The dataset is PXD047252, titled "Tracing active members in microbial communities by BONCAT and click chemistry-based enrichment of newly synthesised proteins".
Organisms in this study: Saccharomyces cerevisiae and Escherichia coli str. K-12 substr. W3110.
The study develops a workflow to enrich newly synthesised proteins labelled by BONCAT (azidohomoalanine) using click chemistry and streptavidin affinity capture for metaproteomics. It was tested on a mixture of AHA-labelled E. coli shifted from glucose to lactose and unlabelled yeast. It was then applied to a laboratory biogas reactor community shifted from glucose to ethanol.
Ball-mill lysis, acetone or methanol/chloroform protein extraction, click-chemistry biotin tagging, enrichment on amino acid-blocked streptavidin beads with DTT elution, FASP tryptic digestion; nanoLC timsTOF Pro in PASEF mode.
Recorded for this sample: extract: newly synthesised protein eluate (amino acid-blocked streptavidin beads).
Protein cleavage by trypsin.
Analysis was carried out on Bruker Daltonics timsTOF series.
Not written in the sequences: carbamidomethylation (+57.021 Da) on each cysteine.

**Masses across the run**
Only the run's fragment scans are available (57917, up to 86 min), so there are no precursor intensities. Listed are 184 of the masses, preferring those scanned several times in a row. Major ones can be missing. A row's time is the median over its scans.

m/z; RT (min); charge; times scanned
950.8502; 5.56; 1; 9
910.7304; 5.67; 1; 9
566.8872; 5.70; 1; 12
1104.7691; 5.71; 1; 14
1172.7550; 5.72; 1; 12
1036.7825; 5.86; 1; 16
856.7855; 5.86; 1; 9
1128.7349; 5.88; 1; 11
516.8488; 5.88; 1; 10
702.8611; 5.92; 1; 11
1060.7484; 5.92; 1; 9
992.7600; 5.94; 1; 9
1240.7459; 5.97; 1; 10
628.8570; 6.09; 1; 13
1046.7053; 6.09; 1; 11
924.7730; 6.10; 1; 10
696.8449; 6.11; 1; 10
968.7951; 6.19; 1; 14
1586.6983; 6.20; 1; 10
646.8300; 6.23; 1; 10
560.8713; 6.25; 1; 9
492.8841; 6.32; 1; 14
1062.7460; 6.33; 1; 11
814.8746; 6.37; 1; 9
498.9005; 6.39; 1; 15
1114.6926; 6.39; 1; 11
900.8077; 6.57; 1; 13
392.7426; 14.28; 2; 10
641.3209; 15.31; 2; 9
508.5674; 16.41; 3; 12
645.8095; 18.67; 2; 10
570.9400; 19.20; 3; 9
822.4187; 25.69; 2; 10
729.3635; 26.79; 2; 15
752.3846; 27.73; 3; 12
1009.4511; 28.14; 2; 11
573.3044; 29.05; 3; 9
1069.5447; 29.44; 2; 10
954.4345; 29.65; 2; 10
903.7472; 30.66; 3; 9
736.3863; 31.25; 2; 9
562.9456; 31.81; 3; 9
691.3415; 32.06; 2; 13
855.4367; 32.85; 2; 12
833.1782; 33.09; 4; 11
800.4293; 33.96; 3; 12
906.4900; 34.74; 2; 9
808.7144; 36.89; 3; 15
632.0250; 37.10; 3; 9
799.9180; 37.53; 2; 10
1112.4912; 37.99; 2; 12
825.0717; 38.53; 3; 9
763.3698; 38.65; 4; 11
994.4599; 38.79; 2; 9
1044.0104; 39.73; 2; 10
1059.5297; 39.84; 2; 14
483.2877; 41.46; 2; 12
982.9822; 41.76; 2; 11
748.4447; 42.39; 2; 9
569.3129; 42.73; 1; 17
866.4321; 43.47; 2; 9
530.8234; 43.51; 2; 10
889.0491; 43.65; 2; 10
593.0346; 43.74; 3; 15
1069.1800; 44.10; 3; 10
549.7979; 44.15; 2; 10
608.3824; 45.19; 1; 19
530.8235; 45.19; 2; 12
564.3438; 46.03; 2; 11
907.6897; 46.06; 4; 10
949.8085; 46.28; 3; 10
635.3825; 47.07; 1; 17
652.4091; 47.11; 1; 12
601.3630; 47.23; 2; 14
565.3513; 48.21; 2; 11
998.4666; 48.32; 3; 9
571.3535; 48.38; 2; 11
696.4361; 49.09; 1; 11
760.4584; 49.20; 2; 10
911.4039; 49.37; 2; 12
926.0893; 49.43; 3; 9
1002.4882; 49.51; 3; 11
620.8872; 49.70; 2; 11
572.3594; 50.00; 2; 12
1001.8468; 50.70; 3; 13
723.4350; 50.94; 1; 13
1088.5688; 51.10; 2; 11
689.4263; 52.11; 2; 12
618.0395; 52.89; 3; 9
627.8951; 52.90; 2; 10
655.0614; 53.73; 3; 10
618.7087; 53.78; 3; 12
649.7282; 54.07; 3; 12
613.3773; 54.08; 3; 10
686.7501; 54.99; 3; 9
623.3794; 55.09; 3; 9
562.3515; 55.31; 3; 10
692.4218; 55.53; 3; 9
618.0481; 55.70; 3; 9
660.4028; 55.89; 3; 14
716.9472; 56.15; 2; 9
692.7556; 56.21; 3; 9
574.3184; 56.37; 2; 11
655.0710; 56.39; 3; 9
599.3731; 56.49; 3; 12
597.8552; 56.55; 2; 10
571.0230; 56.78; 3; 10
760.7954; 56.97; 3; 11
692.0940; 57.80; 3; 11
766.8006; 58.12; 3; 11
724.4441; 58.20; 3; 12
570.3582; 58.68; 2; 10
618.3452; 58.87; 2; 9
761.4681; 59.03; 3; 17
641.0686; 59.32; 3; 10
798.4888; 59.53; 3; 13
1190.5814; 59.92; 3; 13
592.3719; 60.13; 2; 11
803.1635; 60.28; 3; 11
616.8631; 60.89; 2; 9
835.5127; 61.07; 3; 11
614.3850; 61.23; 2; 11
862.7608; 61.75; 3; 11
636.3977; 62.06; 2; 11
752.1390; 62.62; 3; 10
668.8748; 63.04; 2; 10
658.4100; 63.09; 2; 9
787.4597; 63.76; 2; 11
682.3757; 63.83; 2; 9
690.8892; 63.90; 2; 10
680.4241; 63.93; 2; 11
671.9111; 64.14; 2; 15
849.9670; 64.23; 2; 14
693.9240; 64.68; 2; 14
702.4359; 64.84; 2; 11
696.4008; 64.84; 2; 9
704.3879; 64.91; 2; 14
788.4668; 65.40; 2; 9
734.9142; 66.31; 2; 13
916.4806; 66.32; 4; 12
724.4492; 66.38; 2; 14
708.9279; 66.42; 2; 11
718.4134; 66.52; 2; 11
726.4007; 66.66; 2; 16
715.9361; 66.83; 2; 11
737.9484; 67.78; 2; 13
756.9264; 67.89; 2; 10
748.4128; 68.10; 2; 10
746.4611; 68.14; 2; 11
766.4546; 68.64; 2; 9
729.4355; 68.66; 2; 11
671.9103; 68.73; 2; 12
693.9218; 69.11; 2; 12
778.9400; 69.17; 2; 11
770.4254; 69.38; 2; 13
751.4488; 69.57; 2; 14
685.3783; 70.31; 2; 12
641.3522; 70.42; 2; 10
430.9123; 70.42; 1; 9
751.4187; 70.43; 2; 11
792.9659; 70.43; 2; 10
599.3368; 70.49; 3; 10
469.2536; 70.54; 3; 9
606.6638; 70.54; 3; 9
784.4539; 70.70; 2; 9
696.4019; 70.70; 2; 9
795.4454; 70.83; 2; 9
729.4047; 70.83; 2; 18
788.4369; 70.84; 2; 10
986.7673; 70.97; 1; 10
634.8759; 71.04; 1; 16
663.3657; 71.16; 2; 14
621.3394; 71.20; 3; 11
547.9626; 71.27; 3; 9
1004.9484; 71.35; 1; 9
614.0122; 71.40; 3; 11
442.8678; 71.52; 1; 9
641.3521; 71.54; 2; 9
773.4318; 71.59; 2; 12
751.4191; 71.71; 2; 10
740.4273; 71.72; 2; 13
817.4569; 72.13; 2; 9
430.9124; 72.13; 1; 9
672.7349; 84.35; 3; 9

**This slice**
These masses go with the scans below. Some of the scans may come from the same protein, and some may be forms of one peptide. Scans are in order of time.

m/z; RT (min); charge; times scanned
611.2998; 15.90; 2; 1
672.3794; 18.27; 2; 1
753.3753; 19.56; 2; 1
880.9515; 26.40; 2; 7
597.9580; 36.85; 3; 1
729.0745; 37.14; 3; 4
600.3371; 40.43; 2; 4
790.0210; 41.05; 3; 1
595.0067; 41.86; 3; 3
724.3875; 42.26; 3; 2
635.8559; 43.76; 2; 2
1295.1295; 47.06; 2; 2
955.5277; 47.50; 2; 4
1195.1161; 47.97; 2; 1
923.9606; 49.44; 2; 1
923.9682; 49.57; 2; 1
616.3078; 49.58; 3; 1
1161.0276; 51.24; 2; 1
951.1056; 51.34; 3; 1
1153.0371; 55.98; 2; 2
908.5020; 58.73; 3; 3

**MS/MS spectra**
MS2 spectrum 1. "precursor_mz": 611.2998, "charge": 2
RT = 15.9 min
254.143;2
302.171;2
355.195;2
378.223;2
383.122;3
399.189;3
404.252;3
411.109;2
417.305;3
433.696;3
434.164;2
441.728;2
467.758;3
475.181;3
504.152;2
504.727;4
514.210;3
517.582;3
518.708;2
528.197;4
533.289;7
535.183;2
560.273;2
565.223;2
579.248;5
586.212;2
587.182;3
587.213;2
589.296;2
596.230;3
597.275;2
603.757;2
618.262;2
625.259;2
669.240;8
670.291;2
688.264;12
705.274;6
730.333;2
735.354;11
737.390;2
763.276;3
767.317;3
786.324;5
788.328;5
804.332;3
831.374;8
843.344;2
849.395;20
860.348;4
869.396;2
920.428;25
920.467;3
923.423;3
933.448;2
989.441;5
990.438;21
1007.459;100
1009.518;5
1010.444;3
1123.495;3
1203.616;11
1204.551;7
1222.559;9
Putative peptide: TISANSDETVGK [0.99]
From: Chaperonin GroEL (groEL, P0A6F7)
Peak assignments: 302.171: b3; 355.195: b4-H2O; 404.252: y4; 533.289: y5; 735.354: y7; 831.374: y8-H2O; 849.395: y8; 920.428: y9; 989.441: y10-H2O; 990.438: y10-NH3; 1007.459: y10

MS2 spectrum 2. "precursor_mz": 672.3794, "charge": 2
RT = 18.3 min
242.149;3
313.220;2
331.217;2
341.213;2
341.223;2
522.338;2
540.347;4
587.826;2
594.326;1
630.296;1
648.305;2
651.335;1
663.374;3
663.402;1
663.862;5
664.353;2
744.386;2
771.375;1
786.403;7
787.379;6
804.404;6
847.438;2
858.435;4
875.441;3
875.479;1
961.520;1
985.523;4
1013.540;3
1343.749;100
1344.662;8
Putative peptide: VAAVKAPGFGDRR [0.90]
From: Chaperonin GroEL (groEL, P0A6F7)
Peak assignments: 242.149: b3; 313.220: a4; 331.217: y2; 341.213: b4; 522.338: b6-H2O; 540.347: b6; 630.296: PGFGDR internal; 663.374: precursor-H2O++; 663.862: precursor-NH3++; 786.403: y7-H2O; 787.379: y7-NH3; 804.404: y7; 875.441: y8; 985.523: y9-H2O; 1013.540: b11; 1343.749: precursor

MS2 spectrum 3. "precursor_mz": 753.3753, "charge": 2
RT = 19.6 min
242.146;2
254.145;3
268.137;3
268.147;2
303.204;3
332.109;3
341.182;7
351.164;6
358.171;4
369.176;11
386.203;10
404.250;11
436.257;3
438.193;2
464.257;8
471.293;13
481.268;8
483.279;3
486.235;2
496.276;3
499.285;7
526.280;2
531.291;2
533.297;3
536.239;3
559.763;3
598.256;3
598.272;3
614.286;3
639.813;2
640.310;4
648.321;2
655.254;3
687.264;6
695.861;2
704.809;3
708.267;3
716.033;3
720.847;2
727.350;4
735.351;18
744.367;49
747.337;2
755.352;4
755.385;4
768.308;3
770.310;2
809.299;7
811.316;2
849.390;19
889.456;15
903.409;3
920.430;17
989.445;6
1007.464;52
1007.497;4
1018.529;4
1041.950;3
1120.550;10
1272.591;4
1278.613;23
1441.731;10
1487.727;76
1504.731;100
Against scan 1, the neutral mass is about 284.15 Da heavier. Recurring here: that scan's y4, y5, y7, y8, y9 and y10.
Putative peptide: QVGTISANSDETVGK [0.99]
From: Chaperonin GroEL (groEL, P0A6F7)
Peak assignments: 303.204: y3; 332.109: SDE internal; 369.176: b4-NH3; 386.203: b4; 404.250: y4; 471.293: a5; 481.268: b5-H2O; 499.285: b5; 533.297: y5; 639.813: y13++; 648.321: y6; 735.351: y7; 744.367: precursor-H2O++; 849.390: y8; 903.409: y9-NH3; 920.430: y9; 989.445: y10-H2O; 1007.464: y10; 1120.550: y11; 1278.613: y13

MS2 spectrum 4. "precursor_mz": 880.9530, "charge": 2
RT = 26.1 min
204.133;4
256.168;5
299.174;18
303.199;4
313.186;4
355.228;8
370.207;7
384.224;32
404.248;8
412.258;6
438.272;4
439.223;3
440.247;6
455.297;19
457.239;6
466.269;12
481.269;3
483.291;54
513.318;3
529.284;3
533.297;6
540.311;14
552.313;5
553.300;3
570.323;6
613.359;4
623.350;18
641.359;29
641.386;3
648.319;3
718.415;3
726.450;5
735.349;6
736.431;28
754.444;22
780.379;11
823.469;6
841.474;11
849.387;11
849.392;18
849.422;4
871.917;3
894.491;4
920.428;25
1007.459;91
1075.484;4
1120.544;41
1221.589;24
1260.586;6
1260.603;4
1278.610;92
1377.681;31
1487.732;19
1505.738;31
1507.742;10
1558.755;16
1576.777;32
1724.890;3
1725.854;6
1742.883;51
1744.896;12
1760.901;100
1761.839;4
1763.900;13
Against scan 3, the neutral mass is about 255.16 Da heavier. Shared peaks include scan 3's y4, y6, y7, y8, y9, y10, y11 and y13. Moved by the same mass: that scan's b4 to 641.359 (b7 here), b5 to 754.444 (b8 here).
Putative peptide: AIAQVGTISANSDETVGK [0.99]
From: Chaperonin GroEL (groEL, P0A6F7)
Peak assignments: 204.133: y2; 256.168: b3; 303.199: y3; 313.186: IAQ internal; 384.224: b4; 404.248: y4; 455.297: a5; 466.269: b5-NH3; 483.291: b5; 540.311: b6; 623.350: b7-H2O; 641.359: b7; 648.319: y6; 726.450: a8; 735.349: y7; 736.431: b8-H2O; 754.444: b8; 780.379: y16-NH3++; 823.469: b9-H2O; 841.474: b9; 849.392: y8; 920.428: y9; 1007.459: y10; 1120.544: y11; 1221.589: y12; 1260.603: y13-H2O; 1278.610: y13; 1377.681: y14; 1487.732: y15-H2O; 1505.738: y15; 1558.755: y16-H2O; 1576.777: y16; 1760.901: precursor

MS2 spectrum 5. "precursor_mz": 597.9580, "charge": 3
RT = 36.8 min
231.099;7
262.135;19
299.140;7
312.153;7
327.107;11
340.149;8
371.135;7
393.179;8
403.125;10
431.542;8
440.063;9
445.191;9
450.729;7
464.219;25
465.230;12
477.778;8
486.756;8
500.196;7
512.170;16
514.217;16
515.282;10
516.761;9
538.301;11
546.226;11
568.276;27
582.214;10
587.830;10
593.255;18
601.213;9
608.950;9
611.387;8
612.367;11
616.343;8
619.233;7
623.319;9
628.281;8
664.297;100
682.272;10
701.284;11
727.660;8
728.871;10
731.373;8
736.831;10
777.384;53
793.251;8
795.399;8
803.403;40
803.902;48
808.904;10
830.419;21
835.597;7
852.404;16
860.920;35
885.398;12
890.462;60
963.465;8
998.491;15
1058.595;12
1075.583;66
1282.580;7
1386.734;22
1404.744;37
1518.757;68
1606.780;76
Putative peptide: ANSDETVGKLIAEAMDK [0.90]
From: Chaperonin GroEL (groEL, P0A6F7)
Peak assignments: 231.099: ET internal; 262.135: y2; 393.179: y3; 445.191: DETV internal; 464.219: y4; 538.301: y10++; 587.830: y11++; 593.255: y5; 601.213: b6-NH3; 664.297: y6; 777.384: y7; 795.399: y15-NH3++; 803.902: y15++; 852.404: y16-NH3++; 860.920: y16++; 885.398: b9-NH3; 890.462: y8; 998.491: b10-NH3; 1075.583: y10; 1386.734: y13-H2O; 1404.744: y13; 1606.780: y15

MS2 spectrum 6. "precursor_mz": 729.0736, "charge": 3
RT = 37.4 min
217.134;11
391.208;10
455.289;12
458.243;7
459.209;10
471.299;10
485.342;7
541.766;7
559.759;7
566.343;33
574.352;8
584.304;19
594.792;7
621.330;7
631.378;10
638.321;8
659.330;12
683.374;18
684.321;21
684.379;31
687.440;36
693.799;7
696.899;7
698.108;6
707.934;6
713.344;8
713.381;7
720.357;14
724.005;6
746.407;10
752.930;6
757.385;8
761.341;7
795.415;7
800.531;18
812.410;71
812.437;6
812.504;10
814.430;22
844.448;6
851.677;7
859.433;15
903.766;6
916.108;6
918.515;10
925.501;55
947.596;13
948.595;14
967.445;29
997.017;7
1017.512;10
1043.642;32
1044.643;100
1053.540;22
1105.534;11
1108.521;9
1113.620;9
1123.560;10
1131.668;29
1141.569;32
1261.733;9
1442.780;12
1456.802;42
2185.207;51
Putative peptide: KPETGAVELESPFILLADKK [0.99]
From: Chaperonin GroEL (groEL, P0A6F7)
Peak assignments: 459.209: ELES internal; 471.299: PFIL internal; 566.343: y10++; 574.352: y5; 584.304: b6; 683.374: b7; 687.440: y6; 800.531: y7; 812.410: b8; 925.501: b9; 947.596: y8; 948.595: y8 isotope; 1044.643: y9; 1123.560: b11-H2O; 1131.668: y10; 1141.569: b11; 2185.207: precursor

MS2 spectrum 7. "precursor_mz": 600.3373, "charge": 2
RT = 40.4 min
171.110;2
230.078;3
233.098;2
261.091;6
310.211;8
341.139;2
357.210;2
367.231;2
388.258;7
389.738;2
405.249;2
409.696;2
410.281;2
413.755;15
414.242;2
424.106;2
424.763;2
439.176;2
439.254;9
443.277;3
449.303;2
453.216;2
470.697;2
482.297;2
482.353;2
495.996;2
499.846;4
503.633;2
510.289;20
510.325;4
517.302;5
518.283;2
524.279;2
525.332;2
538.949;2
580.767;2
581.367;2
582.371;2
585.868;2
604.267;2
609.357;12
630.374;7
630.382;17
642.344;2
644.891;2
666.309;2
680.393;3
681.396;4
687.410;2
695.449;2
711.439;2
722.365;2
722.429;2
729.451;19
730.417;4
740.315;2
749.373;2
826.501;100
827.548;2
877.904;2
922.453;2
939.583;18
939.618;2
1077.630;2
Putative peptide: EMLPVLEAVAK [0.99]
From: Chaperonin GroEL (groEL, P0A6F7)
Peak assignments: 233.098: a2; 261.091: b2; 310.211: LPV internal; 388.258: y4; 405.249: y8-NH3++; 413.755: y8++; 439.254: PVLE internal; 453.216: b4-H2O; 510.289: PVLEA internal; 517.302: y5; 609.357: PVLEAV internal; 630.382: y6; 711.439: y7-H2O; 729.451: y7; 826.501: y8; 939.583: y9

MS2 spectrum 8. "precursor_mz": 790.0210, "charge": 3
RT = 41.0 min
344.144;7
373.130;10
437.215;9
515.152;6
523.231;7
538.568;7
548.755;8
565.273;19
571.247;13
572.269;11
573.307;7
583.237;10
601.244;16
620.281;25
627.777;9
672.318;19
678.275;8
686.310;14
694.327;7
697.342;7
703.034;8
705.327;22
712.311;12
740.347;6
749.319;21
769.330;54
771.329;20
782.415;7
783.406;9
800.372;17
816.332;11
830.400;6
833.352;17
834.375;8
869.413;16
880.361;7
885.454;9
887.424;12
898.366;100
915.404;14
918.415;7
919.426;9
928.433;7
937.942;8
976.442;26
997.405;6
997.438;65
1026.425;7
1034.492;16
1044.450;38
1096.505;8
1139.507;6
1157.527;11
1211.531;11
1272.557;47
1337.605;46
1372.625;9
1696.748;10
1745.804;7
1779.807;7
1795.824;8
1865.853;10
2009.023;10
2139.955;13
Putative peptide: VEDGTGLQDELDVVEGM[Oxidation]QFDR [0.99]
From: Chaperonin GroEL (groEL, P0A6F7)
Peak assignments: 344.144: b3; 437.215: y3; 548.755: y9++; 565.273: y4; 672.318: b7; 705.327: y6-CH4SO; 712.311: y5; 769.330: y6; 800.372: b8; 834.375: y7-CH4SO; 880.361: y7-H2O; 898.366: y7; 915.404: b9; 997.438: y8; 1026.425: b10-H2O; 1044.450: b10; 1096.505: y9; 1139.507: b11-H2O; 1157.527: b11; 1211.531: y10; 1272.557: b12; 1696.748: y14; 2139.955: y19

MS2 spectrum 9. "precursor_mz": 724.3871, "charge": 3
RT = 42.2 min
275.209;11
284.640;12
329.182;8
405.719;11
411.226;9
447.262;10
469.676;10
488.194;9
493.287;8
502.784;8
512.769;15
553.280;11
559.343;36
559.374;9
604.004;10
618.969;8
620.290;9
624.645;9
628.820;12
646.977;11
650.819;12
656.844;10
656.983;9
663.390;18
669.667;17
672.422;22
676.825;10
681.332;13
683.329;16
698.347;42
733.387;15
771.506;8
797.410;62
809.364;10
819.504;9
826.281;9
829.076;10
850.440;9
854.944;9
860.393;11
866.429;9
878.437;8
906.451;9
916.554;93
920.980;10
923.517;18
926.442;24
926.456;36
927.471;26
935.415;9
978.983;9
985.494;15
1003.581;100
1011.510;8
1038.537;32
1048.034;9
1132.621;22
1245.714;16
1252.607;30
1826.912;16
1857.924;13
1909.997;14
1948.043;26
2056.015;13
Putative peptide: NKPETGAVELESPFILLADK [0.99]
From: Chaperonin GroEL (groEL, P0A6F7)
Peak assignments: 329.182: TGAV internal; 493.287: y9-H2O++; 559.343: y5; 672.422: y6; 681.332: b7-NH3; 698.347: b7; 797.410: b8; 819.504: y7; 854.944: b16-NH3++; 916.554: y8; 926.456: b9; 1003.581: y9; 1132.621: y10; 1245.714: y11; 1909.997: b18

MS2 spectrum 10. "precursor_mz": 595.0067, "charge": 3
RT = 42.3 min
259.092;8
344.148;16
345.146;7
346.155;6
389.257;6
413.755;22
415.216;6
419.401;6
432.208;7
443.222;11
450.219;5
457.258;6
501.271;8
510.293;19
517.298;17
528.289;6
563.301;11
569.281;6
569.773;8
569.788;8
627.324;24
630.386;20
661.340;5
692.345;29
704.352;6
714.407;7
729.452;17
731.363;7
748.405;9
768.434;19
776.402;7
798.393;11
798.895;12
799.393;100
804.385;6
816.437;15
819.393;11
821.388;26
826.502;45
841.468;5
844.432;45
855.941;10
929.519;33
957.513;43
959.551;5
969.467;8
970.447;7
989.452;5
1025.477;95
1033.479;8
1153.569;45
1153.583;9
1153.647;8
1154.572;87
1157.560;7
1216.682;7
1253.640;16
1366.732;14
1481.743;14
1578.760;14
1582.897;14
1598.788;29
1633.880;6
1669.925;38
Against scan 7, the neutral mass is about 583.34 Da heavier. Recurring here: that scan's y5, y6, y7, y8 and y8++. Moved by the same mass: that scan's b2 to 844.432 (b7 here).
Putative peptide: ISNIREMLPVLEAVAK [0.90]
From: Chaperonin GroEL (groEL, P0A6F7)
Peak assignments: 413.755: y8++; 510.293: PVLEA internal; 517.298: y5; 630.386: y6; 729.452: y7; 816.437: a7; 826.502: y8; 844.432: b7; 929.519: a8; 957.513: b8; 1153.647: b10; 1582.897: y14; 1669.925: y15
Likely co-fragmented peptide: AIDDLVKGFEELDTSK [z=3] - 450.219: y4; 563.301: y5; 692.345: y6; 821.388: y7; 1025.477: y9; 1153.569: y10

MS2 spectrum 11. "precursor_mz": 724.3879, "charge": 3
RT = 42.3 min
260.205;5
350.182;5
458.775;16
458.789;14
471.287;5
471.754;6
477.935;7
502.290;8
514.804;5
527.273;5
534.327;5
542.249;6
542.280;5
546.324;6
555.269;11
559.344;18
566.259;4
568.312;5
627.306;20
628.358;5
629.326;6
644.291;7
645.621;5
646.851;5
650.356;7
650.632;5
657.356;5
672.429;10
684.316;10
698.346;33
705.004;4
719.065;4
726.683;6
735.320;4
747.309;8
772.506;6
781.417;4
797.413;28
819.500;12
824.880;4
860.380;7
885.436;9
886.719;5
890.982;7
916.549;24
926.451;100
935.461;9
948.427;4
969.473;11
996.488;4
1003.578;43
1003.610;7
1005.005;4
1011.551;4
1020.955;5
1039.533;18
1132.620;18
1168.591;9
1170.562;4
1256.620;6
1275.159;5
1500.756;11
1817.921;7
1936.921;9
The same precursor as scan 9 and at about the same time. The peaks in common include that scan's b8, b9, y5, y6, y7, y8, y9 and y10.
Putative peptide: NKPETGAVELESPFILLADK [0.99]
From: Chaperonin GroEL (groEL, P0A6F7)
Peak assignments: 458.775: y8++; 502.290: y9++; 559.344: y5; 627.306: b6; 672.429: y6; 698.346: b7; 797.413: b8; 819.500: y7; 916.549: y8; 926.451: b9; 1003.578: y9; 1039.533: b10; 1132.620: y10; 1168.591: b11

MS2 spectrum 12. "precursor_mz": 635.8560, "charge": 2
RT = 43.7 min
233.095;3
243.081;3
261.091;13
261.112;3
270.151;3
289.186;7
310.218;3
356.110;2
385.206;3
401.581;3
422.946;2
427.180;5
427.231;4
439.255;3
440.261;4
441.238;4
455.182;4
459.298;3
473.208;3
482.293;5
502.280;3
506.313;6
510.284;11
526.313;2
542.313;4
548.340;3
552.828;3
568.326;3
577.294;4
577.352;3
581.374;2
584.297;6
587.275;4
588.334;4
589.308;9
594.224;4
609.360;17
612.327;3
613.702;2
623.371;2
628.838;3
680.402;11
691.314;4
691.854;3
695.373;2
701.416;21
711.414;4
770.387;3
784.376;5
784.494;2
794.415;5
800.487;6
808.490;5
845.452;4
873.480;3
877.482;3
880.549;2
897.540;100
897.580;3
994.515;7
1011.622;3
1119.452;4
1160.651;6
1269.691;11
Relative to scan 7, this peptide measures about 71.04 Da heavier. Recurring here: scan 7's b2. Shifted by that mass: that scan's y4 to 459.298 (y5 here), y5 to 588.334 (y6 here), y6 to 701.416 (y7 here), y7 to 800.487 (y8 here), y8 to 897.540 (y9 here).
Putative peptide: EMLPVLEAVAKA [0.99]
From: Chaperonin GroEL (groEL, P0A6F7)
Peak assignments: 233.095: a2; 243.081: b2-H2O; 261.091: b2; 289.186: y3; 439.255: PVLE internal; 459.298: y5; 588.334: y6; 609.360: PVLEAV internal; 701.416: y7; 794.415: b7-H2O; 800.487: y8; 897.540: y9

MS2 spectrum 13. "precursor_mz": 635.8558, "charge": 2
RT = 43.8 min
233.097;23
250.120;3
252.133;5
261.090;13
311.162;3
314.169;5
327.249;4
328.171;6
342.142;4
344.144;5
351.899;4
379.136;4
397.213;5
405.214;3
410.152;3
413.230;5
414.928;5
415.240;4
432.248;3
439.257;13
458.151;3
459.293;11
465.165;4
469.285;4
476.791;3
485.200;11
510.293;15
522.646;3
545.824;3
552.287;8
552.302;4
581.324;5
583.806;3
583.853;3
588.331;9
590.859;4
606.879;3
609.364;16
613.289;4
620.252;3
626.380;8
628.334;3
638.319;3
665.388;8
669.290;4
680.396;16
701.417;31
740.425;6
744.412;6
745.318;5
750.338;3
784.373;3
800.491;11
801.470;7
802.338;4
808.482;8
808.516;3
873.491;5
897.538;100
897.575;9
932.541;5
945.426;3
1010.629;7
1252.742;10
Same precursor as scan 12 and at about the same time. Shared peaks include that scan's b2, y5, y6, y7, y8 and y9.
Putative peptide: EMLPVLEAVAKA [0.99]
From: Chaperonin GroEL (groEL, P0A6F7)
Peak assignments: 233.097: a2; 261.090: b2; 314.169: LEA internal; 439.257: PVLE internal; 459.293: y5; 510.293: PVLEA internal; 552.287: b5-H2O; 588.331: y6; 701.417: y7; 800.491: y8; 897.538: y9; 1010.629: y10

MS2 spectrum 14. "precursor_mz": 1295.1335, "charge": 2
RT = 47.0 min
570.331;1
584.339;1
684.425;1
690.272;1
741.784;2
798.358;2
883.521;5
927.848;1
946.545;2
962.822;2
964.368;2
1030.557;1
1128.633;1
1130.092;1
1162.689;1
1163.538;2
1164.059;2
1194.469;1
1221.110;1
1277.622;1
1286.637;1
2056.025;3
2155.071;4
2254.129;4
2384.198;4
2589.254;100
Putative peptide: VGKEGVITVEDGTGLQDELDVVEGM [0.60]
From: Chaperonin GroEL (groEL, P0A6F7), if the peptide is right
Peak assignments: 570.331: b6; 883.521: b9; 1286.637: precursor-NH3++; 2056.025: b20; 2155.071: b21; 2254.129: b22; 2589.254: precursor

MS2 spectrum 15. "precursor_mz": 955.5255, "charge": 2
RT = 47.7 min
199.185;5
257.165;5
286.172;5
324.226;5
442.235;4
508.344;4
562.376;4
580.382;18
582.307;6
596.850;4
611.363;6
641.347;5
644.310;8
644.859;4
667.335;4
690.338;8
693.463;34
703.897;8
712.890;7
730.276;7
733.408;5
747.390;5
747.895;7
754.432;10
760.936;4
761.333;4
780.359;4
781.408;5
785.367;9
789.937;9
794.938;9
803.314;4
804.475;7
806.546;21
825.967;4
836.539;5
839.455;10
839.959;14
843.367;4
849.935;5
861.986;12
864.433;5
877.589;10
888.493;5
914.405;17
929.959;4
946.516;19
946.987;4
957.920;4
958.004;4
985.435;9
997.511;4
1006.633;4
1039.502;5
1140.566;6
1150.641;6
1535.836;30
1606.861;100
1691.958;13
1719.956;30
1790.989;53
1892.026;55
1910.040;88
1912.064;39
Putative peptide: AGKPLLIIAEDVEGEALAT [0.99]
From: Chaperonin GroEL (groEL, P0A6F7)
Peak assignments: 257.165: b3; 286.172: y3-H2O; 324.226: PLL internal; 562.376: b6-H2O; 580.382: b6; 690.338: y7; 693.463: b7; 703.897: b14++; 794.938: b16-H2O++; 806.546: b8; 877.589: b9; 946.516: precursor-H2O++; 1006.633: b10; 1535.836: b15; 1606.861: b16; 1691.958: a17; 1719.956: b17; 1790.989: b18; 1910.040: precursor

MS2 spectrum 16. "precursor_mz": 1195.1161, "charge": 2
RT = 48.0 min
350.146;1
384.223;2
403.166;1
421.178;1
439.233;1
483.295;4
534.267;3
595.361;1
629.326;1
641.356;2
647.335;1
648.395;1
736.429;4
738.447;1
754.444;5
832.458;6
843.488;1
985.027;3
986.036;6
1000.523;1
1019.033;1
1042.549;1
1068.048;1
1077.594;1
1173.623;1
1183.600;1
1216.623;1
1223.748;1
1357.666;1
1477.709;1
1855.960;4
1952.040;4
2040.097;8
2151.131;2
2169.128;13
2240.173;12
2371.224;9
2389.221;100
Relative to scan 4, this peptide measures about 628.33 Da heavier. The peaks in common include that scan's b4, b5, b7 and b8. Shifted by that mass: that scan's y2 to 832.458 (y8 here), y8 to 1477.709 (y14 here).
Putative peptide: AIAQVGTISANSDETVGKLIAEAM [0.99]
From: Chaperonin GroEL (groEL, P0A6F7)
Peak assignments: 384.223: b4; 403.166: y4-H2O; 421.178: y4; 483.295: b5; 534.267: y5; 629.326: y6-H2O; 641.356: b7; 647.335: y6; 736.429: b8-H2O; 754.444: b8; 832.458: y8; 985.027: b20++; 1357.666: b14; 1477.709: y14; 1855.960: b19; 1952.040: b20-NH3; 2040.097: b21; 2151.131: b22-H2O; 2169.128: b22; 2240.173: b23; 2389.221: precursor

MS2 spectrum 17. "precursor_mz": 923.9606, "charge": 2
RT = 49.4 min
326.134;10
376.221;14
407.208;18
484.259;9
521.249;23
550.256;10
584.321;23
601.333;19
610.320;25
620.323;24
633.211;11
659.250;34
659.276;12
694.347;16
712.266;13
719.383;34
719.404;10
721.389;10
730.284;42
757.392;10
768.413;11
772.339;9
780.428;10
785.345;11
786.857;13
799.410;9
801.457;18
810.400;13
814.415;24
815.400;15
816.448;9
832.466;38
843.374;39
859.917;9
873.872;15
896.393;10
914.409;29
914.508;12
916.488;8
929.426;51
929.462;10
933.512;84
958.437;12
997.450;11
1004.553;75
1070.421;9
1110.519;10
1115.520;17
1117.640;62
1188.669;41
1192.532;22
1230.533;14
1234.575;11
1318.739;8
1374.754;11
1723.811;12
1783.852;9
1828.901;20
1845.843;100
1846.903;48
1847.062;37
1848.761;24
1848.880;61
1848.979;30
Putative peptide: EDVEGEALATLVVNTMR [0.99]
From: Chaperonin GroEL (groEL, P0A6F7)
Peak assignments: 326.134: b3-H2O; 407.208: y3; 521.249: y4; 620.323: y5; 659.250: b6; 712.266: b7-H2O; 719.383: y6; 730.284: b7; 832.466: y7; 843.374: b8; 896.393: b9-H2O; 914.409: b9; 916.488: y8-NH3; 933.512: y8; 997.450: b10-H2O; 1004.553: y9; 1110.519: b11-H2O; 1117.640: y10; 1188.669: y11; 1374.754: y13

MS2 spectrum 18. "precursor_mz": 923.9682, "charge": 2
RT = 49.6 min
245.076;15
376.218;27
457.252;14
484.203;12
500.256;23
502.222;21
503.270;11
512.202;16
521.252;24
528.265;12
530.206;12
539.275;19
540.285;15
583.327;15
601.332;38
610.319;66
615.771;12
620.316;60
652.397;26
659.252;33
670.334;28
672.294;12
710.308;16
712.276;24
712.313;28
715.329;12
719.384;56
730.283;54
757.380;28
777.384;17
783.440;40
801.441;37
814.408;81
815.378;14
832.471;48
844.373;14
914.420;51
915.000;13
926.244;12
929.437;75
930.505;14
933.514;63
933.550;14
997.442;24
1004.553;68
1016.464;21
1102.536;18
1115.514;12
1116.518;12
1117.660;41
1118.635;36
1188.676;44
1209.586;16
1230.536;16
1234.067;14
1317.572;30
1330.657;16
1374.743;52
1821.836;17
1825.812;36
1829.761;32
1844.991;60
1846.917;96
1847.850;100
Same precursor as scan 17 and at about the same time. The peaks in common include that scan's y5, y6, y7, y8, y9, y10, y11 and y13.
Putative peptide: EDVEGEALATLVVNTMR [0.99]
From: Chaperonin GroEL (groEL, P0A6F7)
Peak assignments: 245.076: b2; 512.202: b5-H2O; 521.252: y4; 530.206: b5; 620.316: y5; 659.252: b6; 712.276: b7-H2O; 719.384: y6; 730.283: b7; 832.471: y7; 914.420: b9; 933.514: y8; 997.442: b10-H2O; 1004.553: y9; 1117.660: y10; 1188.676: y11; 1209.586: b12-H2O; 1374.743: y13; 1846.917: precursor

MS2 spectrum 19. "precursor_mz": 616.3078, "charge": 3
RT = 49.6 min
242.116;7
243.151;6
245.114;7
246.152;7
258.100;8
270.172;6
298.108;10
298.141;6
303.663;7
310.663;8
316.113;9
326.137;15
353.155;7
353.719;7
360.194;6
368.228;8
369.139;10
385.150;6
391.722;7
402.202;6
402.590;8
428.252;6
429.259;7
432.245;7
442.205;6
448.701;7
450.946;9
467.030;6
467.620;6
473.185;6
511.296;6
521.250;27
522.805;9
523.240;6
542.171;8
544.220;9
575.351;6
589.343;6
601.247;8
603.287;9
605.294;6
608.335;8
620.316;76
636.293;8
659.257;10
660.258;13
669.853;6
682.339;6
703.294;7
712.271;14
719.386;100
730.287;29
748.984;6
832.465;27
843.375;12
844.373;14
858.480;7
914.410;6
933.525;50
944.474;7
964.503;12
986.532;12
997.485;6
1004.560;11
The same neutral mass as scan 17, in a different charge state and at about the same time. Shared peaks include scan 17's b8, b9, y4, y5, y6, y7, y8 and y9.
Putative peptide: EDVEGEALATLVVNTMR [0.99]
From: Chaperonin GroEL (groEL, P0A6F7)
Peak assignments: 310.663: y5++; 316.113: EGE internal; 326.137: b3-H2O; 360.194: y6++; 473.185: b4; 521.250: y4; 603.287: y5-NH3; 620.316: y5; 659.257: b6; 712.271: b7-H2O; 719.386: y6; 730.287: b7; 832.465: y7; 843.375: b8; 914.410: b9; 933.525: y8; 986.532: y9-H2O; 1004.560: y9

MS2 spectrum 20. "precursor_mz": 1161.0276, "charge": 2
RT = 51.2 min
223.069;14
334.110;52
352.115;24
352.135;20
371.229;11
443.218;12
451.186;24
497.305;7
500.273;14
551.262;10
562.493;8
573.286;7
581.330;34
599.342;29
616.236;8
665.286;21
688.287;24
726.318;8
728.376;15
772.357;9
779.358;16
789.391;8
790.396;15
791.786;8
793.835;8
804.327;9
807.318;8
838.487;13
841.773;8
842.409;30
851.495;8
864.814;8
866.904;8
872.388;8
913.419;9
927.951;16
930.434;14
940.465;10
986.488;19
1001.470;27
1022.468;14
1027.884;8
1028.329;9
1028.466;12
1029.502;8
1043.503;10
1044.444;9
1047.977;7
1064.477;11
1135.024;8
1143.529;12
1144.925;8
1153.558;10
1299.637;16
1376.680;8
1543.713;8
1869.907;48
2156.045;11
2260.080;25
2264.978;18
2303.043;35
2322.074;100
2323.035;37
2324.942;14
Putative peptide: EGVITVEDGTGLQDELDVVEGM[Oxidation] [0.90]
From: Chaperonin GroEL (groEL, P0A6F7)
Peak assignments: 334.110: y3-H2O; 352.115: y3; 371.229: GVIT internal; 451.186: y4; 500.273: b5; 581.330: b6-H2O; 599.342: b6; 665.286: y6; 728.376: b7; 1001.470: b10; 1153.558: b12-H2O; 1299.637: b13; 1543.713: b15; 2156.045: b21

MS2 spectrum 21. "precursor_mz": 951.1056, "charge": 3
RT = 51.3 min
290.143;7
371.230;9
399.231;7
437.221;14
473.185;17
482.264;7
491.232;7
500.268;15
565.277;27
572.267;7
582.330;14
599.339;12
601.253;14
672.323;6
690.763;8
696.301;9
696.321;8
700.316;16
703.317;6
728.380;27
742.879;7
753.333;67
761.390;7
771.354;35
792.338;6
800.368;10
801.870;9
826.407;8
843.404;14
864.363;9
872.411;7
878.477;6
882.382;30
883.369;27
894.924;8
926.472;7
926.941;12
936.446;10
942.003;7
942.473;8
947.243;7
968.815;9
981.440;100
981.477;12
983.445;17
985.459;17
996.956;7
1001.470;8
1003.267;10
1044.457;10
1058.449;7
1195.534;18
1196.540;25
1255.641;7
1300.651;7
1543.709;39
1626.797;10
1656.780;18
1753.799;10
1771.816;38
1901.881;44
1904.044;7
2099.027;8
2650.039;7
Relative to scan 20, the neutral mass is about 530.25 Da heavier. Recurring here: scan 20's b5, b6, b7, b10 and b15. Shifted by that mass: scan 20's y3 to 882.382 (y7 here), y4 to 981.440 (y8 here), y6 to 1195.534 (y10 here).
Putative peptide: EGVITVEDGTGLQDELDVVEGMQFDR [0.90]
From: Chaperonin GroEL (groEL, P0A6F7)
Peak assignments: 290.143: y2; 371.230: a4; 399.231: b4; 437.221: y3; 473.185: DELD internal; 482.264: b5-H2O; 491.232: y8++; 500.268: b5; 565.277: y4; 599.339: b6; 696.321: y5; 728.380: b7; 753.333: y6; 843.404: b8; 864.363: y7-H2O; 882.382: y7; 981.440: y8; 1001.470: b10; 1195.534: y10; 1196.540: y10 isotope; 1543.709: b15; 1656.780: b16; 1753.799: b17-H2O; 1771.816: b17; 2099.027: b20

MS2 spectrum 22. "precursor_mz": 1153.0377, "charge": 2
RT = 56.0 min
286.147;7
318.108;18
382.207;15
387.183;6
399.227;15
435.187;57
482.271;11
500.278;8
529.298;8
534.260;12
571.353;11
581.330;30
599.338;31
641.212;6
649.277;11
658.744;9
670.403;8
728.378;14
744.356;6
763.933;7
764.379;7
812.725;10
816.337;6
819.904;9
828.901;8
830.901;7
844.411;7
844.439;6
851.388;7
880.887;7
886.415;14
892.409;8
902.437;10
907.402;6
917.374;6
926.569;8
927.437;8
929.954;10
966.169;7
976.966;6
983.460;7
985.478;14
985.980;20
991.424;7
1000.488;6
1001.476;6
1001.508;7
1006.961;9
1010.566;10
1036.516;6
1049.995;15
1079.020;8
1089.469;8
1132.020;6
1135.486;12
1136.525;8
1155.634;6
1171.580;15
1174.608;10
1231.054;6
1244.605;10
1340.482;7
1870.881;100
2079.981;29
Relative to scan 20, the neutral mass is about 15.98 Da lighter. The peaks in common include scan 20's b5, b6, b7 and b10.
Putative peptide: EGVITVEDGTGLQDELDVVEGM [0.90]
From: Chaperonin GroEL (groEL, P0A6F7)
Peak assignments: 318.108: y3-H2O; 399.227: b4; 435.187: y4; 500.278: b5; 534.260: y5; 581.330: b6-H2O; 599.338: b6; 649.277: y6; 728.378: b7; 744.356: y7-H2O; 983.460: b10-H2O; 1001.476: b10; 1171.580: b12; 1870.881: b18

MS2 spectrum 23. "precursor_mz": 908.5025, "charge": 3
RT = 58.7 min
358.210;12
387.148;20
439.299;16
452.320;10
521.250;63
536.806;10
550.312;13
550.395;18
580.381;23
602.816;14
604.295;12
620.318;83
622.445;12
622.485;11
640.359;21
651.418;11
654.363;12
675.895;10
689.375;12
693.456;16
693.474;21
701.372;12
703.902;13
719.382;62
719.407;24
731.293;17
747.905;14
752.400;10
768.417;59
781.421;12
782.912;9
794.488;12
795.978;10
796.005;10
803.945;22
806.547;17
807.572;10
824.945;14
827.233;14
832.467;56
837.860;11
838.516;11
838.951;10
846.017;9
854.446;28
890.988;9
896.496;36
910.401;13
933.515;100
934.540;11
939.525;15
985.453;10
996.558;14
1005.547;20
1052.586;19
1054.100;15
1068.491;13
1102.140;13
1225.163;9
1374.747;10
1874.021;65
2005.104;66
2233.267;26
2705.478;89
Against scan 15, the neutral mass is about 813.45 Da heavier. Recurring here: that scan's b6, b7, b8 and b14++.
Putative peptide: AGKPLLIIAEDVEGEALATLVVNTMR [0.99]
From: Chaperonin GroEL (groEL, P0A6F7)
Peak assignments: 387.148: EGEA internal; 439.299: b9++; 452.320: KPLL internal; 521.250: y4; 550.312: y10-H2O++; 550.395: PLLII internal; 580.381: b6; 620.318: y5; 693.474: b7; 701.372: y6-H2O; 703.902: b14++; 719.382: y6; 752.400: y14++; 768.417: b15++; 803.945: b16++; 806.547: b8; 832.467: y7; 933.515: y8; 1052.586: b21++; 1102.140: b22++; 1225.163: y23-H2O++; 1374.747: y13; 1874.021: b19-H2O; 2005.104: b20

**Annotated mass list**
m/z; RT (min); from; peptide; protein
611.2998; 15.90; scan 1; TISANSDETVGK; groEL
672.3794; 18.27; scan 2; VAAVKAPGFGDRR; groEL
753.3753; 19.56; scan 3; QVGTISANSDETVGK; groEL
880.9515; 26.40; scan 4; AIAQVGTISANSDETVGK; groEL
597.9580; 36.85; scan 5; ANSDETVGKLIAEAMDK; groEL
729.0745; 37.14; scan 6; KPETGAVELESPFILLADKK; groEL
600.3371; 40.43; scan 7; EMLPVLEAVAK; groEL
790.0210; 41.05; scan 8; VEDGTGLQDELDVVEGM[Oxidation]QFDR; groEL
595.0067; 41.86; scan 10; ISNIREMLPVLEAVAK; groEL
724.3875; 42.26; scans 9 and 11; NKPETGAVELESPFILLADK; groEL
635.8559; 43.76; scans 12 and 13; EMLPVLEAVAKA; groEL
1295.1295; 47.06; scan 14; VGKEGVITVEDGTGLQDELDVVEGM (uncertain); groEL, if the peptide is right
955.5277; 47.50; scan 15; AGKPLLIIAEDVEGEALAT; groEL
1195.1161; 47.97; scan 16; AIAQVGTISANSDETVGKLIAEAM; groEL
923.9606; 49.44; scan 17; EDVEGEALATLVVNTMR; groEL
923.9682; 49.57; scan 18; EDVEGEALATLVVNTMR; groEL
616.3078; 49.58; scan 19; EDVEGEALATLVVNTMR; groEL
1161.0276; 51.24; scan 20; EGVITVEDGTGLQDELDVVEGM[Oxidation]; groEL
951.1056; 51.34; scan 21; EGVITVEDGTGLQDELDVVEGMQFDR; groEL
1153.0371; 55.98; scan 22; EGVITVEDGTGLQDELDVVEGM; groEL
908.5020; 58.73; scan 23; AGKPLLIIAEDVEGEALATLVVNTMR; groEL

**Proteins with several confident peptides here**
- Scans 1, 2, 3, 4, 5, 6, 7, 8, 9, 10, 11, 12, 13, 15, 16, 17, 18, 19, 20, 21, 22 and 23: 17 peptides of Chaperonin GroEL (groEL, P0A6F7). These scans cover residues 143-168, 172-197, 206-268 and 273-285 of its 548 residues. Scan 14 may belong here too.